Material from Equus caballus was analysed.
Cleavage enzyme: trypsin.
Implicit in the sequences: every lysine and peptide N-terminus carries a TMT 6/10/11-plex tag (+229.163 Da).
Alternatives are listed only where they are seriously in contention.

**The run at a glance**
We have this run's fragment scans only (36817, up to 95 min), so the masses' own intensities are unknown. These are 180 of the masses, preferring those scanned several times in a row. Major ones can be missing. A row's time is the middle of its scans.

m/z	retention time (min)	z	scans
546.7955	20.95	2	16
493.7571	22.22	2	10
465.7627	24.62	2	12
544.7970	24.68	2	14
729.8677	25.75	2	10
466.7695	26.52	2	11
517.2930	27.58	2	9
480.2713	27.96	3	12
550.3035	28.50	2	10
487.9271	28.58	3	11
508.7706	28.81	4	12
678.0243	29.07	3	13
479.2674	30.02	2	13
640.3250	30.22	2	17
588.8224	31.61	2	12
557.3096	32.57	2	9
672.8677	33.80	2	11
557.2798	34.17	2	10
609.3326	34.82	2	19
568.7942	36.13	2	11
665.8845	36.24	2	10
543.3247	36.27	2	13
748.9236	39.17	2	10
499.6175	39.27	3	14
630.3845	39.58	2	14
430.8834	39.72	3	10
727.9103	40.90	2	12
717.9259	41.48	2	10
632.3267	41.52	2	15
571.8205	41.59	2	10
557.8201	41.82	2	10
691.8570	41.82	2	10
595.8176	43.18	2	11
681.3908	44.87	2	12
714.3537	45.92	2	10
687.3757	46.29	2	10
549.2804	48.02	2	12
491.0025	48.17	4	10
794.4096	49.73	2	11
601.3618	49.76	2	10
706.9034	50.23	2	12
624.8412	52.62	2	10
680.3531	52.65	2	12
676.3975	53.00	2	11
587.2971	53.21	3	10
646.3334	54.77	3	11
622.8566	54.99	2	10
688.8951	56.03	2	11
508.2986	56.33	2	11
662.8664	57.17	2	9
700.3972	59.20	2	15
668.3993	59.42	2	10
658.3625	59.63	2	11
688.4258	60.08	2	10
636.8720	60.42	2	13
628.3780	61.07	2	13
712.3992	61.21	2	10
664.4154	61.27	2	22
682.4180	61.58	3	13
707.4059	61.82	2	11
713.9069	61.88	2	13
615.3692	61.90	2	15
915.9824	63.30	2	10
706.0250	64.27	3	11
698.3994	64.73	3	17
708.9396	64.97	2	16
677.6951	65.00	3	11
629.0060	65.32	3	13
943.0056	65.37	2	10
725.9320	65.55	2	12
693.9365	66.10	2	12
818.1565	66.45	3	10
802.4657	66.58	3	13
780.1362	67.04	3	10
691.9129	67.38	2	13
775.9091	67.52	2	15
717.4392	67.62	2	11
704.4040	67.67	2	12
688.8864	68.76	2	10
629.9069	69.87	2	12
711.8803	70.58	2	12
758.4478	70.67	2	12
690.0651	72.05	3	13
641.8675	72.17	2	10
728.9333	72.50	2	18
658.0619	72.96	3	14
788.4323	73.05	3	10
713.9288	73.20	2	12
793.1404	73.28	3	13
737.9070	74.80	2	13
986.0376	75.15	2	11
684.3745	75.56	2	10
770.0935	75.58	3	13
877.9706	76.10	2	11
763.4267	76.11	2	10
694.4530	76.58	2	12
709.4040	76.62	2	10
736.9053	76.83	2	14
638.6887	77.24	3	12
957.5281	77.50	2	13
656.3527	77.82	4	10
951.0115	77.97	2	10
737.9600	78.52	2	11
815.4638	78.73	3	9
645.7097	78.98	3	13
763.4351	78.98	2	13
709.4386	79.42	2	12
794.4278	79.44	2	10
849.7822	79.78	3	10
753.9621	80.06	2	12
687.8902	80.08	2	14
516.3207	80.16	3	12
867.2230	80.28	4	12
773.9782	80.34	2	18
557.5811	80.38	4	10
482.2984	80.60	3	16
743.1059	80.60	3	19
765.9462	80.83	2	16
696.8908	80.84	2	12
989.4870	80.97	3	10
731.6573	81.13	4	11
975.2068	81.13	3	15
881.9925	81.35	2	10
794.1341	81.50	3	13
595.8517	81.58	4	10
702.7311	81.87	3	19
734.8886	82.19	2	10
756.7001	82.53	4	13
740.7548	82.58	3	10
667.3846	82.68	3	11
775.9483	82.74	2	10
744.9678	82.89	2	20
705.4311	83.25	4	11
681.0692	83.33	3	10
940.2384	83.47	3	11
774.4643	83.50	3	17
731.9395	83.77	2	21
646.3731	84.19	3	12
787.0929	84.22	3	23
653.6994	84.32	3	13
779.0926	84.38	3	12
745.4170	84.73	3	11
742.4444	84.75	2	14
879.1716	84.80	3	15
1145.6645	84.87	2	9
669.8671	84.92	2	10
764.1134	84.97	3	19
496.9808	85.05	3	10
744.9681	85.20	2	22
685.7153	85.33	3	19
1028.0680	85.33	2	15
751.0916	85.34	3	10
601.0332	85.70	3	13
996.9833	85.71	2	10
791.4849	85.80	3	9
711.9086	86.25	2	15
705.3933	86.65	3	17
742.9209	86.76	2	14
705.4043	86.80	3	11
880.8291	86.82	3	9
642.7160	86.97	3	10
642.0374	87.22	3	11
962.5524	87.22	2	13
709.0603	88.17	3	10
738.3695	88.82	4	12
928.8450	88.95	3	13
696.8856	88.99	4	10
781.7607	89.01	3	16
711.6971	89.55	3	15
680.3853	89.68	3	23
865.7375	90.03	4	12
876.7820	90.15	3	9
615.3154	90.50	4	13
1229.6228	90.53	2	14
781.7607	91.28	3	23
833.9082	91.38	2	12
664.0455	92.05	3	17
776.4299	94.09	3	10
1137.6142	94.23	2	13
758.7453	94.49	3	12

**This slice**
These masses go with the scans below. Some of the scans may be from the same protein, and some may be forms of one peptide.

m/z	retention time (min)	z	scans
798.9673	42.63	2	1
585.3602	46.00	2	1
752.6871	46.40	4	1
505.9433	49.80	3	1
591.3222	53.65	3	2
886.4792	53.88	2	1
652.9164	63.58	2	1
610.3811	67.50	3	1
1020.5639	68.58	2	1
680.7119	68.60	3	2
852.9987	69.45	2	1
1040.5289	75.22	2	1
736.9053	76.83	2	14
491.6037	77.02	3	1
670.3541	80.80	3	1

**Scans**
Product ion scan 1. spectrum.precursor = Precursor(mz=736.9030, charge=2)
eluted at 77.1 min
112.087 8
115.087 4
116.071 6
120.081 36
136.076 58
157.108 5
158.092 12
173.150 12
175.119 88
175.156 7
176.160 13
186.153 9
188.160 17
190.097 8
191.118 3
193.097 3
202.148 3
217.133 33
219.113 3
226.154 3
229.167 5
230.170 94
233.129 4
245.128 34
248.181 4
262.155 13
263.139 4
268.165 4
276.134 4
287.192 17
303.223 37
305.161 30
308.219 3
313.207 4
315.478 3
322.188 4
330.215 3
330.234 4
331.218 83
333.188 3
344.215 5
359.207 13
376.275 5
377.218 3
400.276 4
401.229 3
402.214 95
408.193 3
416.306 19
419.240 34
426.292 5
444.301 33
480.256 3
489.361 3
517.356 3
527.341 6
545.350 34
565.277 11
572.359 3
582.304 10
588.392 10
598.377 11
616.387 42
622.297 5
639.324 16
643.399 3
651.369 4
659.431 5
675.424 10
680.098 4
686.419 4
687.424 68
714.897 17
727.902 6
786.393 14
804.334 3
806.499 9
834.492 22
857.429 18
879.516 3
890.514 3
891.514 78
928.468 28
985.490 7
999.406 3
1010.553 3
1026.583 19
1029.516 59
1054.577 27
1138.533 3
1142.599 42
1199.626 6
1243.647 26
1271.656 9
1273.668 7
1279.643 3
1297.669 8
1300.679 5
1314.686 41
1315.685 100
Best candidate: TITAAFGYPFR, 0.99
Protein: Synaptophysin like 1 (SYPL1, A0A3Q2HJM2)
Interpreted peaks: imm(R-NH3) (112.09), imm(F) (120.08), imm(Y) (136.08), y_1-H2O (157.11), y_1-NH3 (158.09), y_1 (175.12), int(AF-CO) (191.12), int(PF-CO) (217.13), int(AF) (219.11), whole tag (230.17), int(PF) (245.13), int(AFG) (276.13), a_1 (303.22), y_2-NH3 (305.16), y_2 (322.19), b_1 (331.22), y_3-H2O (401.23), y_3-NH3 (402.21), int(YPF) (408.19), a_2 (416.31), y_3 (419.24), b_2-H2O (426.29), b_2 (444.30), a_3 (517.36), b_3-H2O (527.34), b_3 (545.35), y_4-NH3 (565.28), y_4 (582.30), a_4 (588.39), b_4-H2O (598.38), b_4 (616.39), y_5-NH3 (622.30), y_5 (639.32), a_5 (659.43), b_5 (687.42), parent-H2O++ (727.90), y_6 (786.39), a_6 (806.50), b_6 (834.49), y_7 (857.43), b_7 (891.51), y_8 (928.47), a_8 (1026.58), y_9 (1029.52), b_8 (1054.58), y_10 (1142.60)

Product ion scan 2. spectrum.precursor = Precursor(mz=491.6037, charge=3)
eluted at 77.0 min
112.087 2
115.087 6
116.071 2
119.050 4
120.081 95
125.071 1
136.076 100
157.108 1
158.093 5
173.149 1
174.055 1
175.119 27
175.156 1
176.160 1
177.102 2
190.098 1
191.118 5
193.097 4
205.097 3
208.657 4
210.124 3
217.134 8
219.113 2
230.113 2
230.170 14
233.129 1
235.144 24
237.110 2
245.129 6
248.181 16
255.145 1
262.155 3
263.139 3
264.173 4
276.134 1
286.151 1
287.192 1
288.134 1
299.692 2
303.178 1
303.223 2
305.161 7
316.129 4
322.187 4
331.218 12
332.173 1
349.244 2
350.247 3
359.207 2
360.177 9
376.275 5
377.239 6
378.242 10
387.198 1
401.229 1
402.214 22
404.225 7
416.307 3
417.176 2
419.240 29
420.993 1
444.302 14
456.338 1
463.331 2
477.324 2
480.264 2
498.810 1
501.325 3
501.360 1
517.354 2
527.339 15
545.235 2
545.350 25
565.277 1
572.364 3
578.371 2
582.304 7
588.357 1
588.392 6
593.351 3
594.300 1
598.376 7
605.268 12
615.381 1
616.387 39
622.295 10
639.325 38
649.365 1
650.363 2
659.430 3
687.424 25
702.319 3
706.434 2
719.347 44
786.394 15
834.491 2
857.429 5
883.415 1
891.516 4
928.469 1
Same neutral mass as scan 1, at another charge and at about the same time. Recurring here: that scan's y_1, y_2, y_3, y_4, y_5, y_6, y_7 and y_8.
Best candidate: TITAAFGYPFR, 0.99
Protein: Synaptophysin like 1 (SYPL1, A0A3Q2HJM2)
Interpreted peaks: imm(R-NH3) (112.09), imm(F) (120.08), imm(Y) (136.08), y_1-H2O (157.11), y_1-NH3 (158.09), y_1 (175.12), int(FG-CO) (177.10), int(AF-CO) (191.12), int(FG) (205.10), y_3++ (210.12), int(PF-CO) (217.13), int(AF) (219.11), whole tag (230.17), int(PF) (245.13), int(AFG) (276.13), a_1 (303.22), y_2-NH3 (305.16), y_2 (322.19), b_1 (331.22), y_3-H2O (401.23), y_3-NH3 (402.21), a_2 (416.31), y_3 (419.24), b_2 (444.30), a_3 (517.35), b_3-H2O (527.34), b_3 (545.35), y_4-NH3 (565.28), y_4 (582.30), a_4 (588.39), b_4-H2O (598.38), b_4 (616.39), y_5-NH3 (622.30), y_5 (639.33), a_5 (659.43), b_5 (687.42), y_6 (786.39), b_6 (834.49), y_7 (857.43), b_7 (891.52), y_8 (928.47)

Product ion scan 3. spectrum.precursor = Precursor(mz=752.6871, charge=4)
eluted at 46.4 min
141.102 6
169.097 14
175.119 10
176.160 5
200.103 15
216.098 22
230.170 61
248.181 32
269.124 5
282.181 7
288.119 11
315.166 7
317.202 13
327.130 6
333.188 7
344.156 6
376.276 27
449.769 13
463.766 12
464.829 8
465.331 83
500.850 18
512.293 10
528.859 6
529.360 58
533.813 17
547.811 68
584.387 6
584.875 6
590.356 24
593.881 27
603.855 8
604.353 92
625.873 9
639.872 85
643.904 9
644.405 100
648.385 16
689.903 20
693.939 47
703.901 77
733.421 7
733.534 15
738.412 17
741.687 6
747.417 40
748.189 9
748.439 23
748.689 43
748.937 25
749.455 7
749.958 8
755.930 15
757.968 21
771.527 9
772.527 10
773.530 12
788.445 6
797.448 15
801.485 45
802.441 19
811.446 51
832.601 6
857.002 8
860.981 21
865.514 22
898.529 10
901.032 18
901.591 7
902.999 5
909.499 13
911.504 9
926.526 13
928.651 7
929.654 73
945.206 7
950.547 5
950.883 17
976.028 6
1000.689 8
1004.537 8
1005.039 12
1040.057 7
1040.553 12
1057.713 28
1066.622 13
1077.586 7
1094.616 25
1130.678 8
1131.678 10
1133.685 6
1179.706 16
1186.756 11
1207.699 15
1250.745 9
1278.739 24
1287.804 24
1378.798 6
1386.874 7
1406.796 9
Best candidate: SPRPTSAPAIAQSQVTEGAPVKK, 0.99
Protein: Protein 4.1 (EPB41, F6UPJ3)
Interpreted peaks: int(AP-CO) (141.10), int(AP) (169.10), int(AQ) (200.10), int(QS) (216.10), whole tag (230.17), int(PAI) (282.18), int(TEG) (288.12), int(SQV) (315.17), b_1 (317.20), int(QSQ) (344.16), y_1 (376.28), b_7++ (463.77), y_4++ (465.33), y_5++ (500.85), b_8++ (512.29), y_6++ (529.36), b_9++ (547.81), y_7-H2O++ (584.88), y_7++ (593.88), b_10++ (604.35), b_11++ (639.87), y_8++ (644.41), y_9++ (693.94), b_12++ (703.90), y_2 (733.53), b_13-H2O++ (738.41), b_13++ (747.42), parent-H2O++++ (748.19), parent-NH3++++ (748.44), parent-NH3++++ M+1 (748.69), parent-NH3++++ M+2 (748.94), y_10-NH3++ (749.46), y_10-NH3++ M+1 (749.96), y_10++ (757.97), y_11++ (801.49), b_14-H2O++ (802.44), b_14++ (811.45), y_3 (832.60), y_12-NH3++ (857.00), b_15++ (860.98), y_12++ (865.51), a_7 (898.53), y_13++ (901.03), b_16-NH3++ (903.00), b_7-NH3 (909.50), b_16++ (911.50), b_7 (926.53), y_4 (929.65), b_17++ (976.03), y_5 (1000.69), b_18++ (1004.54), b_18++ M+1 (1005.04), b_19++ (1040.06), b_19++ M+1 (1040.55), y_6 (1057.71), a_9 (1066.62), b_9-NH3 (1077.59), b_9 (1094.62), a_10 (1179.71), y_7 (1186.76), b_10 (1207.70), a_11 (1250.75), b_11 (1278.74), y_8 (1287.80), a_12 (1378.80), y_9 (1386.87), b_12 (1406.80)

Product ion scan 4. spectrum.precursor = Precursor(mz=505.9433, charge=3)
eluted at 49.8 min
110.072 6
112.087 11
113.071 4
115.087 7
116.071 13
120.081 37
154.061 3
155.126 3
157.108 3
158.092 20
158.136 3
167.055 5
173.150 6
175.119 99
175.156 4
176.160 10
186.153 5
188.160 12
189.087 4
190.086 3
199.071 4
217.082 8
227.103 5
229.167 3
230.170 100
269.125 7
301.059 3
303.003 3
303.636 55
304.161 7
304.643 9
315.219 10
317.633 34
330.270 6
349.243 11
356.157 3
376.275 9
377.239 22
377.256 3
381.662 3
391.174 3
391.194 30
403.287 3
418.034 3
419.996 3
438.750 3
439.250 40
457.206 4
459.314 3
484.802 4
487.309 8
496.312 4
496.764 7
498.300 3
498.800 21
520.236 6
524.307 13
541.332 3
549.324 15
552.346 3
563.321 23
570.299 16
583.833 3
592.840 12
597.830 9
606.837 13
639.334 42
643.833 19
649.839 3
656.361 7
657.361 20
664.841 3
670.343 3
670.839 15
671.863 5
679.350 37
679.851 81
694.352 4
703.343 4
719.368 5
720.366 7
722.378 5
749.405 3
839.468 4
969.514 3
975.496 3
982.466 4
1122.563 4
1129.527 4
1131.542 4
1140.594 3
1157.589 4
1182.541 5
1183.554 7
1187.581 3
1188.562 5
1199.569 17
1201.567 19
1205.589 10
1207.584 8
Best candidate: FFDKESER, 0.99
Protein: NAD(P)(+)--arginine ADP-ribosyltransferase (ART3, A0A3Q2HBN1)
Interpreted peaks: imm(R-NH3) (112.09), imm(F) (120.08), y_1-H2O (157.11), y_1-NH3 (158.09), y_1 (175.12), whole tag (230.17), y_2 (304.16), a_1 (349.24), b_1 (377.24), y_3 (391.19), y_5++ (439.25), a_2 (496.31), y_6++ (496.76), b_4++ (498.80), y_4 (520.24), b_2 (524.31), b_5++ (563.32), y_7++ (570.30), b_6-H2O++ (597.83), b_6++ (606.84), b_3 (639.33), int(FDKE) (749.41), y_6-NH3 (975.50), y_7-NH3 (1122.56)

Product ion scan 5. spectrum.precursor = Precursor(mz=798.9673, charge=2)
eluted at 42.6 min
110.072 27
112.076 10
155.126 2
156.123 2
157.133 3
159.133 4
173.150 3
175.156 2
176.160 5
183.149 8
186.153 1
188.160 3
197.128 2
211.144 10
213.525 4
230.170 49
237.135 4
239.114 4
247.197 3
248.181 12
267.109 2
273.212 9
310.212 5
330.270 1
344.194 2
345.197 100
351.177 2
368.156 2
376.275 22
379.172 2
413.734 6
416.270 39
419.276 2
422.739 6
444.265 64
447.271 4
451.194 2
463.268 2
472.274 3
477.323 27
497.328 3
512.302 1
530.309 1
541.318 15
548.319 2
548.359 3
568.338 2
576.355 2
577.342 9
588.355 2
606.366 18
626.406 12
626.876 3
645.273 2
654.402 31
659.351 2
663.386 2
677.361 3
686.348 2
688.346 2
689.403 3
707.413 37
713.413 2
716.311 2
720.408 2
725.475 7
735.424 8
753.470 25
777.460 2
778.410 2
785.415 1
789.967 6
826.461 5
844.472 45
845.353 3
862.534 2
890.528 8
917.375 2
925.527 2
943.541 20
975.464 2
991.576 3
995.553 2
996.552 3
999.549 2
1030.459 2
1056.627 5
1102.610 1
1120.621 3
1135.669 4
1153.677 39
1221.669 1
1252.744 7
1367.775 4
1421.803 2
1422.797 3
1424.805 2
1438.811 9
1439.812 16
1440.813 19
Best candidate: DVPIVHTETK, 0.99
Protein: Protein 4.1 (EPB41, F6UPJ3)
Interpreted peaks: imm(H) (110.07), int(PI-CO) (183.15), int(VP) (197.13), int(PI) (211.14), whole tag (230.17), int(VH) (237.14), int(HT) (239.11), int(VPI) (310.21), b_1 (345.20), int(HTE) (368.16), y_1 (376.28), y_5-H2O++ (413.73), a_2 (416.27), y_5++ (422.74), b_2 (444.27), int(PIVH) (447.27), y_6-H2O++ (463.27), y_6++ (472.27), y_2 (477.32), b_3 (541.32), int(PIVHT) (548.32), y_8-H2O++ (568.34), y_8++ (577.34), y_3-H2O (588.36), y_3 (606.37), a_4 (626.41), y_9++ (626.88), b_4 (654.40), int(PIVHTE) (677.36), y_4-H2O (689.40), y_4 (707.41), a_5 (725.48), b_5 (753.47), parent-H2O++ (789.97), y_5-H2O (826.46), y_5 (844.47), a_6 (862.53), b_6 (890.53), y_6-H2O (925.53), y_6 (943.54), b_7 (991.58), y_7 (1056.63), b_8-H2O (1102.61), b_8 (1120.62), y_8-H2O (1135.67), y_8 (1153.68), b_9 (1221.67), y_9 (1252.74)

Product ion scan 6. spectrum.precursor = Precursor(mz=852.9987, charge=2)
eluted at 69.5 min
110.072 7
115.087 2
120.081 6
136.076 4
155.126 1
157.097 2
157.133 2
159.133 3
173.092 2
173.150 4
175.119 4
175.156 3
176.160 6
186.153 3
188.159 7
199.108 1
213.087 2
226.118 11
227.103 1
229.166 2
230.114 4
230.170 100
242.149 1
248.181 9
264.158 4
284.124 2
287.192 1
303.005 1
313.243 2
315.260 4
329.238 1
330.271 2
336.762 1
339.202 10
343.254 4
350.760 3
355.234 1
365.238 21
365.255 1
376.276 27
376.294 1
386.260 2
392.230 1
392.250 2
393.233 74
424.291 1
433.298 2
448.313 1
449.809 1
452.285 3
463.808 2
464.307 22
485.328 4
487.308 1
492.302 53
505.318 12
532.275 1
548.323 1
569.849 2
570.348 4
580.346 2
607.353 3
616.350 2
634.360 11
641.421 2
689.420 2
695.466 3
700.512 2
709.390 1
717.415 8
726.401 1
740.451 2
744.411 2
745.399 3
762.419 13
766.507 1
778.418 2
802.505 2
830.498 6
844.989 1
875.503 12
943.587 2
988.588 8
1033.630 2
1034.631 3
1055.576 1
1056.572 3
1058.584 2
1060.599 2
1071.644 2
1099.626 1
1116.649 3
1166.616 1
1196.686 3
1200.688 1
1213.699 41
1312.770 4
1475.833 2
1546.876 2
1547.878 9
Best candidate: YVPQLLQEEK, 0.99
Protein: NAD(P)(+)--arginine ADP-ribosyltransferase (ART3, A0A3Q2HBN1)
Interpreted peaks: imm(Y) (136.08), int(PQ) (226.12), whole tag (230.17), int(QL) (242.15), int(PQL) (339.20), int(QLL) (355.23), a_1 (365.24), y_1 (376.28), b_1 (393.23), int(PQLL) (452.29), a_2 (464.31), y_2-H2O (487.31), b_2 (492.30), y_2 (505.32), int(PQLLQ) (580.35), y_8++ (607.35), y_3-H2O (616.35), y_3 (634.36), a_4 (689.42), int(PQLLQE) (709.39), b_4 (717.42), y_4-H2O (744.41), y_4-NH3 (745.40), y_4 (762.42), a_5 (802.51), b_5 (830.50), y_5 (875.50), b_6 (943.59), y_6 (988.59), b_7 (1071.64), y_7-NH3 (1099.63), y_7 (1116.65), b_8 (1200.69), y_8 (1213.70), y_9 (1312.77)

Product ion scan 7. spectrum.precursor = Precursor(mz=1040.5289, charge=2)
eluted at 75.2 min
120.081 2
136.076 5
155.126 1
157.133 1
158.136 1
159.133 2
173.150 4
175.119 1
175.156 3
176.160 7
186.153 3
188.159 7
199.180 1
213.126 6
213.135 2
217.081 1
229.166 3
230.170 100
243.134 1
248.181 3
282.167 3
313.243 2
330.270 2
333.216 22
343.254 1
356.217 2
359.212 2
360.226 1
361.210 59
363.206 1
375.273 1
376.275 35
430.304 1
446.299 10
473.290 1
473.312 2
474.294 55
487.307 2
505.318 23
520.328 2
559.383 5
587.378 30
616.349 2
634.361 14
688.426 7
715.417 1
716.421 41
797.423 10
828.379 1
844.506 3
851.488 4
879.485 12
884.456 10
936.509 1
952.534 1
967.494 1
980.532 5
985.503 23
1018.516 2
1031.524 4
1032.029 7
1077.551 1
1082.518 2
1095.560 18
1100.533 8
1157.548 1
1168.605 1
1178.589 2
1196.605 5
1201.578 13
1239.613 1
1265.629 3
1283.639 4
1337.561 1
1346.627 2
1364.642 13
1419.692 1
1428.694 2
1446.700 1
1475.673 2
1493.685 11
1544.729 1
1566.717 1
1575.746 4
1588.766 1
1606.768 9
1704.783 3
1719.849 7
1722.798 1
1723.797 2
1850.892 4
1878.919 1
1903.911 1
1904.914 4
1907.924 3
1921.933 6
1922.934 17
Best candidate: MLLEYTDTSYEEK, 0.99
Protein: Glutathione S-transferase (A0A9L0SR64)
Interpreted peaks: imm(Y) (136.08), int(TD) (217.08), whole tag (230.17), int(LE) (243.13), a_1 (333.22), int(LLE) (356.22), b_1 (361.21), y_1 (376.28), a_2 (446.30), b_2 (474.29), y_2-H2O (487.31), y_2 (505.32), a_3 (559.38), b_3 (587.38), y_3-H2O (616.35), y_3 (634.36), a_4 (688.43), b_4 (716.42), y_4 (797.42), a_5 (851.49), b_5 (879.49), y_5 (884.46), a_6 (952.53), y_6-H2O (967.49), b_6 (980.53), y_6 (985.50), parent-H2O++ (1031.52), parent-H2O++ M+1 (1032.03), b_7-H2O (1077.55), y_7-H2O (1082.52), b_7 (1095.56), y_7 (1100.53), a_8 (1168.61), b_8-H2O (1178.59), b_8 (1196.61), y_8 (1201.58), b_9-H2O (1265.63), b_9 (1283.64), y_9-H2O (1346.63), y_9 (1364.64), b_10-H2O (1428.69), b_10 (1446.70), y_10-H2O (1475.67), y_10 (1493.69), b_11 (1575.75), y_11-H2O (1588.77), y_11 (1606.77), b_12 (1704.78), y_12 (1719.85)

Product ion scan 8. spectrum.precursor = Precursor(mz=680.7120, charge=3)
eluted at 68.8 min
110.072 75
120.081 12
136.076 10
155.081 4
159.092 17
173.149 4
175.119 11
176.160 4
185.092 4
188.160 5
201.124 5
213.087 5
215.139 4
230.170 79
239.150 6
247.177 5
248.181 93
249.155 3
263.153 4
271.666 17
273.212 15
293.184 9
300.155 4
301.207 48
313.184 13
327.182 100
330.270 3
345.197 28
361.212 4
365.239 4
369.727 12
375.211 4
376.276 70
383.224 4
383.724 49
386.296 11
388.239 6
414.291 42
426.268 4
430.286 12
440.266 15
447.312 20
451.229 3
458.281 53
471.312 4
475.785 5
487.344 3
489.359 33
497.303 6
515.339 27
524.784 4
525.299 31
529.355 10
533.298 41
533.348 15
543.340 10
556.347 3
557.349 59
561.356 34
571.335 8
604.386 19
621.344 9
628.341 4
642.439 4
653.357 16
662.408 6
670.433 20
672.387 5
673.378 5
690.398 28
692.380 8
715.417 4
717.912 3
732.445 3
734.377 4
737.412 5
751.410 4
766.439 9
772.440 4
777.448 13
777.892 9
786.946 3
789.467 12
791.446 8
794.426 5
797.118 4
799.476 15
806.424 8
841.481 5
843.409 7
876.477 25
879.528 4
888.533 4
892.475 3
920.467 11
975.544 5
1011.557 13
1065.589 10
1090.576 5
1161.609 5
Best candidate: ASHQLLADVWENAK, 0.99
Protein: NAD(P)(+)--arginine ADP-ribosyltransferase (ART3, A0A3Q2HBN1)
Interpreted peaks: imm(H) (110.07), imm(W) (159.09), whole tag (230.17), b_3++ (263.15), a_1 (273.21), int(LAD) (300.16), b_1 (301.21), b_4++ (327.18), b_5-NH3++ (375.21), y_1 (376.28), b_5++ (383.72), b_2 (388.24), int(QLLA) (426.27), y_2-NH3 (430.29), b_6++ (440.27), y_2 (447.31), b_7++ (475.79), a_3 (497.30), b_8-NH3++ (524.78), b_3 (525.30), b_8++ (533.30), y_3-H2O (543.34), y_3 (561.36), b_4 (653.36), y_4-H2O (672.39), y_4-NH3 (673.38), y_4 (690.40), b_5 (766.44), y_5 (876.48), b_6 (879.53), y_6 (975.54), b_8 (1065.59), y_7 (1090.58), y_8 (1161.61)

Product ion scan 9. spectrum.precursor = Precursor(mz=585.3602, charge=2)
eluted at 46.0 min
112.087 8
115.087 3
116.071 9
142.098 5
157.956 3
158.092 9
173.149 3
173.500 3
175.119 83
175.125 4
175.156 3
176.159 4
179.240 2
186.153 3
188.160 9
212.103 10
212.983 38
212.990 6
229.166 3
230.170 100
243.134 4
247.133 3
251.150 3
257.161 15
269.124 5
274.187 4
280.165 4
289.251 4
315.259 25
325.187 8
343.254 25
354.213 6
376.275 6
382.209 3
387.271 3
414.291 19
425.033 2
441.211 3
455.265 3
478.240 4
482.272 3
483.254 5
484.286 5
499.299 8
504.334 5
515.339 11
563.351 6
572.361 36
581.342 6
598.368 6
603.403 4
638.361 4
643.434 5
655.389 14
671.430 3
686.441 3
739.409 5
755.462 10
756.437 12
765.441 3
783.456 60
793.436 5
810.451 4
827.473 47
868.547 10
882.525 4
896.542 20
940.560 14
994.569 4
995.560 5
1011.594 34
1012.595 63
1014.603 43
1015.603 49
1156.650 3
Best candidate: IATGPNIVR, 0.99
Protein: Synaptophysin like 1 (SYPL1, A0A3Q2HJM2)
Interpreted peaks: imm(R-NH3) (112.09), y_1-NH3 (158.09), y_1 (175.12), int(PN) (212.10), whole tag (230.17), y_2-NH3 (257.16), int(GPN) (269.12), y_2 (274.19), a_1 (315.26), int(PNI) (325.19), b_1 (343.25), int(GPNI) (382.21), y_3 (387.27), b_2 (414.29), y_4-NH3 (484.29), b_3 (515.34), b_4 (572.36), y_5-NH3 (581.34), y_5 (598.37), y_6-NH3 (638.36), y_6 (655.39), y_7-NH3 (739.41), a_6 (755.46), y_7 (756.44), b_6-H2O (765.44), b_6 (783.46), y_8-NH3 (810.45), y_8 (827.47), a_7 (868.55), b_7 (896.54)

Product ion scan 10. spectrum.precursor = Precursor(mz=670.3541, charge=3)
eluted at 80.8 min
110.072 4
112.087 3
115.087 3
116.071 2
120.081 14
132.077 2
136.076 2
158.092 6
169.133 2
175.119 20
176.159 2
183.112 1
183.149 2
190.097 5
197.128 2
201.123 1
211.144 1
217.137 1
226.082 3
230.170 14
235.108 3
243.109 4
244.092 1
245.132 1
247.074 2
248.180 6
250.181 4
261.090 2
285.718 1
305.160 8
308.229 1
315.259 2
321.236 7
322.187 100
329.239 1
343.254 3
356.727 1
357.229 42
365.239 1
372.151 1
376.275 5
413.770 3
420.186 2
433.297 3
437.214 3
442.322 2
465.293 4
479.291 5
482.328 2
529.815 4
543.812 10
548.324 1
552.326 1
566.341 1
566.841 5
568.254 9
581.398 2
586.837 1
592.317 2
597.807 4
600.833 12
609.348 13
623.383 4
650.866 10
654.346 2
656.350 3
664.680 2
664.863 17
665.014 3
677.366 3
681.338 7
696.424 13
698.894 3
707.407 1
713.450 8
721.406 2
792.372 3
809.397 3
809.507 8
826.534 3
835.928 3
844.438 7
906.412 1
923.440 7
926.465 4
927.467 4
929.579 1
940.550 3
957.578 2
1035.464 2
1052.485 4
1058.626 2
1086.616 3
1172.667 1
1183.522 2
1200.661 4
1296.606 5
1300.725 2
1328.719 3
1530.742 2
Best candidate: IRVDIMENQIMDFR, 0.99
Protein: Glutathione S-transferase (A0A9L0SR64)
Interpreted peaks: imm(R-NH3) (112.09), imm(F) (120.08), y_1-NH3 (158.09), y_1 (175.12), int(IM-CO) (217.14), int(EN-H2O) (226.08), whole tag (230.17), int(NQ) (243.11), int(EN) (244.09), int(IM) (245.13), int(MD) (247.07), b_2++ (250.18), int(ME) (261.09), y_2-NH3 (305.16), a_1 (315.26), y_2 (322.19), b_1 (343.25), b_4++ (357.23), int(ENQ) (372.15), b_5++ (413.77), y_3-NH3 (420.19), y_3 (437.21), b_6++ (479.29), b_2-NH3 (482.33), b_7++ (543.81), y_4 (568.25), b_3-NH3 (581.40), b_8-NH3++ (592.32), b_8++ (600.83), b_9-NH3++ (656.35), parent-NH3+++ (664.68), b_9++ (664.86), parent-NH3+++ M+1 (665.01), y_5 (681.34), b_4-NH3 (696.42), b_4 (713.45), b_10++ (721.41), y_6-NH3 (792.37), y_6 (809.40), b_5-NH3 (809.51), b_5 (826.53), b_12-NH3++ (835.93), b_12++ (844.44), y_7-NH3 (906.41), y_7 (923.44), a_6 (929.58), b_6-NH3 (940.55), b_6 (957.58), y_8-NH3 (1035.46), y_8 (1052.49), a_7 (1058.63), b_7 (1086.62), a_8 (1172.67), y_9 (1183.52), b_8 (1200.66), y_10 (1296.61), a_9 (1300.73), b_9 (1328.72)

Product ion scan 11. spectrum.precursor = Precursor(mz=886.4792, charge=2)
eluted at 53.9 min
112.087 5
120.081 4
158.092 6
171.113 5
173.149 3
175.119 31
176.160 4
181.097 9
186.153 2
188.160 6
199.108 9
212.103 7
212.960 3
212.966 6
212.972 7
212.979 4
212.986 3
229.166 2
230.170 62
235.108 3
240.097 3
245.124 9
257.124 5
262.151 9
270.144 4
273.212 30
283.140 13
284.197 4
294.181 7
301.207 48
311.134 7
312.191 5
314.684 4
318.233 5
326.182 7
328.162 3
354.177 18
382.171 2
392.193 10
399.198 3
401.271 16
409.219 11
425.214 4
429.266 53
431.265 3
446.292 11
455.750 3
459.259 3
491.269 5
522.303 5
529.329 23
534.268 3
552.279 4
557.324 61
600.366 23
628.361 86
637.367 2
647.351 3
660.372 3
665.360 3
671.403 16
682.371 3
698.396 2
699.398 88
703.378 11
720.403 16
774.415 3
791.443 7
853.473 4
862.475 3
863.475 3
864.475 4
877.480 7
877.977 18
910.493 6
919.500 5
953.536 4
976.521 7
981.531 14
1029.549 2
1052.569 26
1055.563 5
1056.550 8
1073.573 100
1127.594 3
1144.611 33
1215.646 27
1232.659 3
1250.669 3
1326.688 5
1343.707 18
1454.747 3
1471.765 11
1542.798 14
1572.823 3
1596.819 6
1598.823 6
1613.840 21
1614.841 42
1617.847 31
Best candidate: AQQAAPGGAAPTIFSR, 0.99
Protein: Histidine triad nucleotide binding protein 2 (HINT2, A0A9L0R5T6)
Interpreted peaks: imm(R-NH3) (112.09), imm(F) (120.08), y_1-NH3 (158.09), int(PT-CO) (171.11), y_1 (175.12), int(PT-H2O) (181.10), int(PT) (199.11), int(PGG) (212.10), whole tag (230.17), int(FS) (235.11), y_2-NH3 (245.12), int(QQ) (257.12), y_2 (262.15), int(APT) (270.14), a_1 (273.21), int(APGG) (283.14), int(PTI-H2O) (294.18), b_1 (301.21), int(PTI) (312.19), int(QQA) (328.16), int(PGGAA) (354.18), y_3-NH3 (392.19), int(QQAA) (399.20), a_2 (401.27), y_3 (409.22), b_2 (429.27), int(PTIF) (459.26), y_4 (522.30), a_3 (529.33), b_3 (557.32), a_4 (600.37), b_4 (628.36), a_5 (671.40), b_5-NH3 (682.37), b_5 (699.40), y_6-NH3 (703.38), y_6 (720.40), y_7-NH3 (774.42), y_7 (791.44), b_7 (853.47), y_8 (862.48), y_8 M+1 (863.48), parent-H2O++ (877.48), parent-NH3++ (877.98), b_8 (910.49), y_9 (919.50), a_9 (953.54), y_10 (976.52), b_9 (981.53), b_10 (1052.57), y_11-H2O (1055.56), y_11-NH3 (1056.55), y_11 (1073.57), y_12-NH3 (1127.59), y_12 (1144.61), y_13 (1215.65), b_12-H2O (1232.66), b_12 (1250.67), y_14-NH3 (1326.69), y_14 (1343.71), y_15-NH3 (1454.75), y_15 (1471.77)

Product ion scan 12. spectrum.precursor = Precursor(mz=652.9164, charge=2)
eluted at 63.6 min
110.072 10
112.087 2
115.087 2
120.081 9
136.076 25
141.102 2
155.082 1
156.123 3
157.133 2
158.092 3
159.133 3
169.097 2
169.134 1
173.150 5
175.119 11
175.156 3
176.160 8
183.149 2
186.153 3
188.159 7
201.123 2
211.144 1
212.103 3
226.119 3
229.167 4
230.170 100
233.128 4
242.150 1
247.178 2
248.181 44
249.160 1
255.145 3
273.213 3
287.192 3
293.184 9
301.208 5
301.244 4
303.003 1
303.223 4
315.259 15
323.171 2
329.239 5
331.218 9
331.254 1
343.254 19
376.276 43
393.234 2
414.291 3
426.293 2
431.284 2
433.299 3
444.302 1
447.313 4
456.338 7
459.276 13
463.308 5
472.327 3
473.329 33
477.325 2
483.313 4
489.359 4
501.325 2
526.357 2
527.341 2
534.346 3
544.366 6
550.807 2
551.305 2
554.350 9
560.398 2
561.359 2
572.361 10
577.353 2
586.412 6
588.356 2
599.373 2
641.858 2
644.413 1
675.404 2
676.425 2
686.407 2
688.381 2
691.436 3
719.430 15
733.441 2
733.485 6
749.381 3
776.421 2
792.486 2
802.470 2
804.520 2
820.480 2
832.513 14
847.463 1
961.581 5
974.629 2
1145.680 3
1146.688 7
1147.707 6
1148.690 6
Best candidate: TQIFLPK, 0.99
Protein: NAD(P)(+)--arginine ADP-ribosyltransferase (ART3, A0A3Q2HBN1)
Interpreted peaks: imm(F) (120.08), whole tag (230.17), a_1 (303.22), b_1 (331.22), y_1 (376.28), a_2 (431.28), b_2 (459.28), y_2 (473.33), a_3 (544.37), b_3-H2O (554.35), b_3 (572.36), y_3 (586.41), parent-NH3++ (644.41), a_4 (691.44), b_4 (719.43), y_4 (733.49), a_5 (804.52), b_5 (832.51), y_6 (974.63)

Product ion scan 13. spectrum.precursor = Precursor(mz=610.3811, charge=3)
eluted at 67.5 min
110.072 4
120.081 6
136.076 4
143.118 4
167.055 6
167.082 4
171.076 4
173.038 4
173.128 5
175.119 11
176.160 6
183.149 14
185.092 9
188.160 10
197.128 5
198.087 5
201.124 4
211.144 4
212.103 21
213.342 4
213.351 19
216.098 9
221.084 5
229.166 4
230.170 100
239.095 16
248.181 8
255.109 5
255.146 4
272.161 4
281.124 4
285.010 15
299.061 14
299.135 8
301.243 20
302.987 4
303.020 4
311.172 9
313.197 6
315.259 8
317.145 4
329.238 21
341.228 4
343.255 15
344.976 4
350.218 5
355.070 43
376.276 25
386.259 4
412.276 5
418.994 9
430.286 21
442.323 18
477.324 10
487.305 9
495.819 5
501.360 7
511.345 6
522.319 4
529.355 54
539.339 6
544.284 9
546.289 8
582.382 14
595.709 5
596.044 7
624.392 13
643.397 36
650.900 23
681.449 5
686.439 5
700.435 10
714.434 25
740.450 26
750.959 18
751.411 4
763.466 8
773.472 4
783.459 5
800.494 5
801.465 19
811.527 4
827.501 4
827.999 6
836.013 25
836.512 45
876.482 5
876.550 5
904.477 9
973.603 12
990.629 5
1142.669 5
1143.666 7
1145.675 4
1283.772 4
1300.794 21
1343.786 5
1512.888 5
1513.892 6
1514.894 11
Best candidate: VTVPNVPIRFTK, 0.99
Protein: Adiponectin D (ADID, A0A9R1SF53)
Interpreted peaks: imm(F) (120.08), whole tag (230.17), a_1 (301.24), int(VPN) (311.17), b_1 (329.24), y_1 (376.28), b_2-H2O (412.28), b_2 (430.29), y_2 (477.32), y_6-NH3++ (487.31), y_6++ (495.82), a_3 (501.36), b_3-H2O (511.35), b_3 (529.36), y_3 (624.39), y_9++ (650.90), y_10++ (700.44), b_5 (740.45), y_11++ (750.96), y_4-NH3 (763.47), y_5-NH3 (876.55), y_6-NH3 (973.60), y_6 (990.63), y_9-NH3 (1283.77), y_9 (1300.79)

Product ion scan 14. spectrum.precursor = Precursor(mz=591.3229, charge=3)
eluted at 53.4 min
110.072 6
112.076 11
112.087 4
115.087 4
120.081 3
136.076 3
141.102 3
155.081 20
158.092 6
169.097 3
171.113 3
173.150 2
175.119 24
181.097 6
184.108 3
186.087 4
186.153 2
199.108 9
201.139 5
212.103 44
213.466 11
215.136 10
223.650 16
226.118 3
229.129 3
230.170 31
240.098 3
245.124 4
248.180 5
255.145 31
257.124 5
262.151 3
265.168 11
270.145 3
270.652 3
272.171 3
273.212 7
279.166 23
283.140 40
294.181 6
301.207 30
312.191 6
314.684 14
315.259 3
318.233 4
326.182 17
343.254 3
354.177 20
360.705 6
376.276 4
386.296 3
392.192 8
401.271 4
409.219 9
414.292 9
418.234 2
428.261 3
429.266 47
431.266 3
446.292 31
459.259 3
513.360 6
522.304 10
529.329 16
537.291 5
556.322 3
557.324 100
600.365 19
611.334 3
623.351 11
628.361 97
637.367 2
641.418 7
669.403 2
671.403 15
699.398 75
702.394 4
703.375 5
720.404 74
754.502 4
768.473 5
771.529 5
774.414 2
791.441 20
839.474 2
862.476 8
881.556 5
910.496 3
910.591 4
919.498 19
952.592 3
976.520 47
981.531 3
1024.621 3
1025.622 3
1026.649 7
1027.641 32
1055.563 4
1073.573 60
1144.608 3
The same neutral mass as scan 11, at another charge and at about the same time. Shared peaks include that scan's y_4, y_6, y_7, y_8, y_9, y_10, y_11 and y_12.
Best candidate: AQQAAPGGAAPTIFSR, 0.99
Protein: Histidine triad nucleotide binding protein 2 (HINT2, A0A9L0R5T6)
Interpreted peaks: imm(R-NH3) (112.09), imm(F) (120.08), int(AP-CO) (141.10), int(PG) (155.08), y_1-NH3 (158.09), int(AP) (169.10), int(PT-CO) (171.11), y_1 (175.12), int(PT-H2O) (181.10), int(GGA) (186.09), int(PT) (199.11), int(PGG) (212.10), int(TI) (215.14), int(APG) (226.12), int(QQ-CO) (229.13), whole tag (230.17), y_2-NH3 (245.12), int(QQ) (257.12), y_2 (262.15), int(APT) (270.15), a_1 (273.21), int(APGG) (283.14), int(PTI-H2O) (294.18), b_1 (301.21), int(PTI) (312.19), int(PGGAA) (354.18), y_6++ (360.71), y_3-NH3 (392.19), a_2 (401.27), y_3 (409.22), b_2 (429.27), int(PTIF) (459.26), y_4 (522.30), a_3 (529.33), y_11++ (537.29), b_3 (557.32), a_4 (600.37), b_4-NH3 (611.33), y_5 (623.35), b_4 (628.36), a_5 (671.40), b_5 (699.40), y_6-H2O (702.39), y_6-NH3 (703.38), y_6 (720.40), y_7-NH3 (774.41), y_7 (791.44), y_8 (862.48), b_8 (910.50), y_9 (919.50), y_10 (976.52), b_9 (981.53), y_11-H2O (1055.56), y_11 (1073.57), y_12 (1144.61)

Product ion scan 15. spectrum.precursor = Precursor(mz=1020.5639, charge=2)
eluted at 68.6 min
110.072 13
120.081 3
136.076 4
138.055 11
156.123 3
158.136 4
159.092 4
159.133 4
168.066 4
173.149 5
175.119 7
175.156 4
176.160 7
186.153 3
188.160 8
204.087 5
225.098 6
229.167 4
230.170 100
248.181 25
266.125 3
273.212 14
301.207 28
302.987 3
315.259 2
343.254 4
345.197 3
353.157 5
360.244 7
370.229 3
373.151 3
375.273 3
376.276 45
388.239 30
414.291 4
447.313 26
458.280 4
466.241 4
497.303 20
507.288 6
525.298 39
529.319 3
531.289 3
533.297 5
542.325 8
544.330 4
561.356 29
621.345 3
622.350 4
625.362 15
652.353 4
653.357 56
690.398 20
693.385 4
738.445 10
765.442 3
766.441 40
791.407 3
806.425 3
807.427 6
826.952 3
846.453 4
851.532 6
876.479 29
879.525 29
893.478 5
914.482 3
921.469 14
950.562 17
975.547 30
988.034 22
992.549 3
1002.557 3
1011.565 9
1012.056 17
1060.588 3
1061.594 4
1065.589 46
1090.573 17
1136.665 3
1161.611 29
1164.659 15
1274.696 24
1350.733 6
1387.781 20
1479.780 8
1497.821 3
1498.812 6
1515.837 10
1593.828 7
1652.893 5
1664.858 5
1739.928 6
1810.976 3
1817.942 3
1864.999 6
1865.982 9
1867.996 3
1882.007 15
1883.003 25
Same neutral mass as scan 8, in a different charge state and at about the same time. Recurring here: that scan's y_1, y_2, y_3, y_4, y_5, y_6, y_7 and y_8.
Best candidate: ASHQLLADVWENAK, 0.99
Protein: NAD(P)(+)--arginine ADP-ribosyltransferase (ART3, A0A3Q2HBN1)
Interpreted peaks: imm(H) (110.07), imm(W) (159.09), int(SH) (225.10), whole tag (230.17), int(HQ) (266.13), a_1 (273.21), b_1 (301.21), int(SHQ) (353.16), a_2 (360.24), b_2-H2O (370.23), y_1 (376.28), b_2 (388.24), y_2 (447.31), int(SHQL) (466.24), a_3 (497.30), b_3-H2O (507.29), b_3 (525.30), b_8++ (533.30), y_3-NH3 (544.33), y_3 (561.36), a_4 (625.36), b_4 (653.36), y_4 (690.40), a_5 (738.45), b_5 (766.44), y_12++ (826.95), a_6 (851.53), y_5 (876.48), b_6 (879.53), b_7 (950.56), y_6 (975.55), parent-H2O++ (1011.57), parent-NH3++ (1012.06), b_8 (1065.59), y_7 (1090.57), a_9 (1136.67), y_8 (1161.61), b_9 (1164.66), y_9 (1274.70), b_10 (1350.73), y_10 (1387.78), b_11 (1479.78), y_11-H2O (1497.82), y_11-NH3 (1498.81), y_11 (1515.84), b_12 (1593.83), y_12 (1652.89), b_13 (1664.86), y_13 (1739.93)

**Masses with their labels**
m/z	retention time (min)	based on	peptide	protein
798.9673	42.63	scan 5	DVPIVHTETK	EPB41
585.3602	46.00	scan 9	IATGPNIVR	SYPL1
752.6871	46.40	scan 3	SPRPTSAPAIAQSQVTEGAPVKK	EPB41
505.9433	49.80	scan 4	FFDKESER	ART3
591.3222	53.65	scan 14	AQQAAPGGAAPTIFSR	HINT2
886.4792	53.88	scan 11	AQQAAPGGAAPTIFSR	HINT2
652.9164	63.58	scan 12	TQIFLPK	ART3
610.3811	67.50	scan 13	VTVPNVPIRFTK	ADID
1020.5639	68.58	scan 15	ASHQLLADVWENAK	ART3
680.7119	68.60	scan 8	ASHQLLADVWENAK	ART3
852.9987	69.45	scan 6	YVPQLLQEEK	ART3
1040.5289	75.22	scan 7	MLLEYTDTSYEEK	Glutathione S-transferase (A0A9L0SR64)
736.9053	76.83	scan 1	TITAAFGYPFR	SYPL1
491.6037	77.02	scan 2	TITAAFGYPFR	SYPL1
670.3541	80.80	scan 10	IRVDIMENQIMDFR	Glutathione S-transferase (A0A9L0SR64)

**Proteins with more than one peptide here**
- Scans 1, 2 and 9: 2 peptides of Synaptophysin like 1 (SYPL1, A0A3Q2HJM2). These scans cover residues 289-299 and 396-404 of its 474 residues.
- Scans 3 and 5: 2 peptides of Protein 4.1 (EPB41, F6UPJ3). These scans cover residues 556-578 and 847-856 of its 957 residues.
- Scans 4, 6, 8, 12 and 15: 4 peptides of NAD(P)(+)--arginine ADP-ribosyltransferase (ART3, A0A3Q2HBN1). These scans cover residues 55-78, 86-92 and 218-225 of its 399 residues.
- Scans 7 and 10: 2 peptides of Glutathione S-transferase (A0A9L0SR64). These scans cover residues 182-194 and 258-271 of its 384 residues.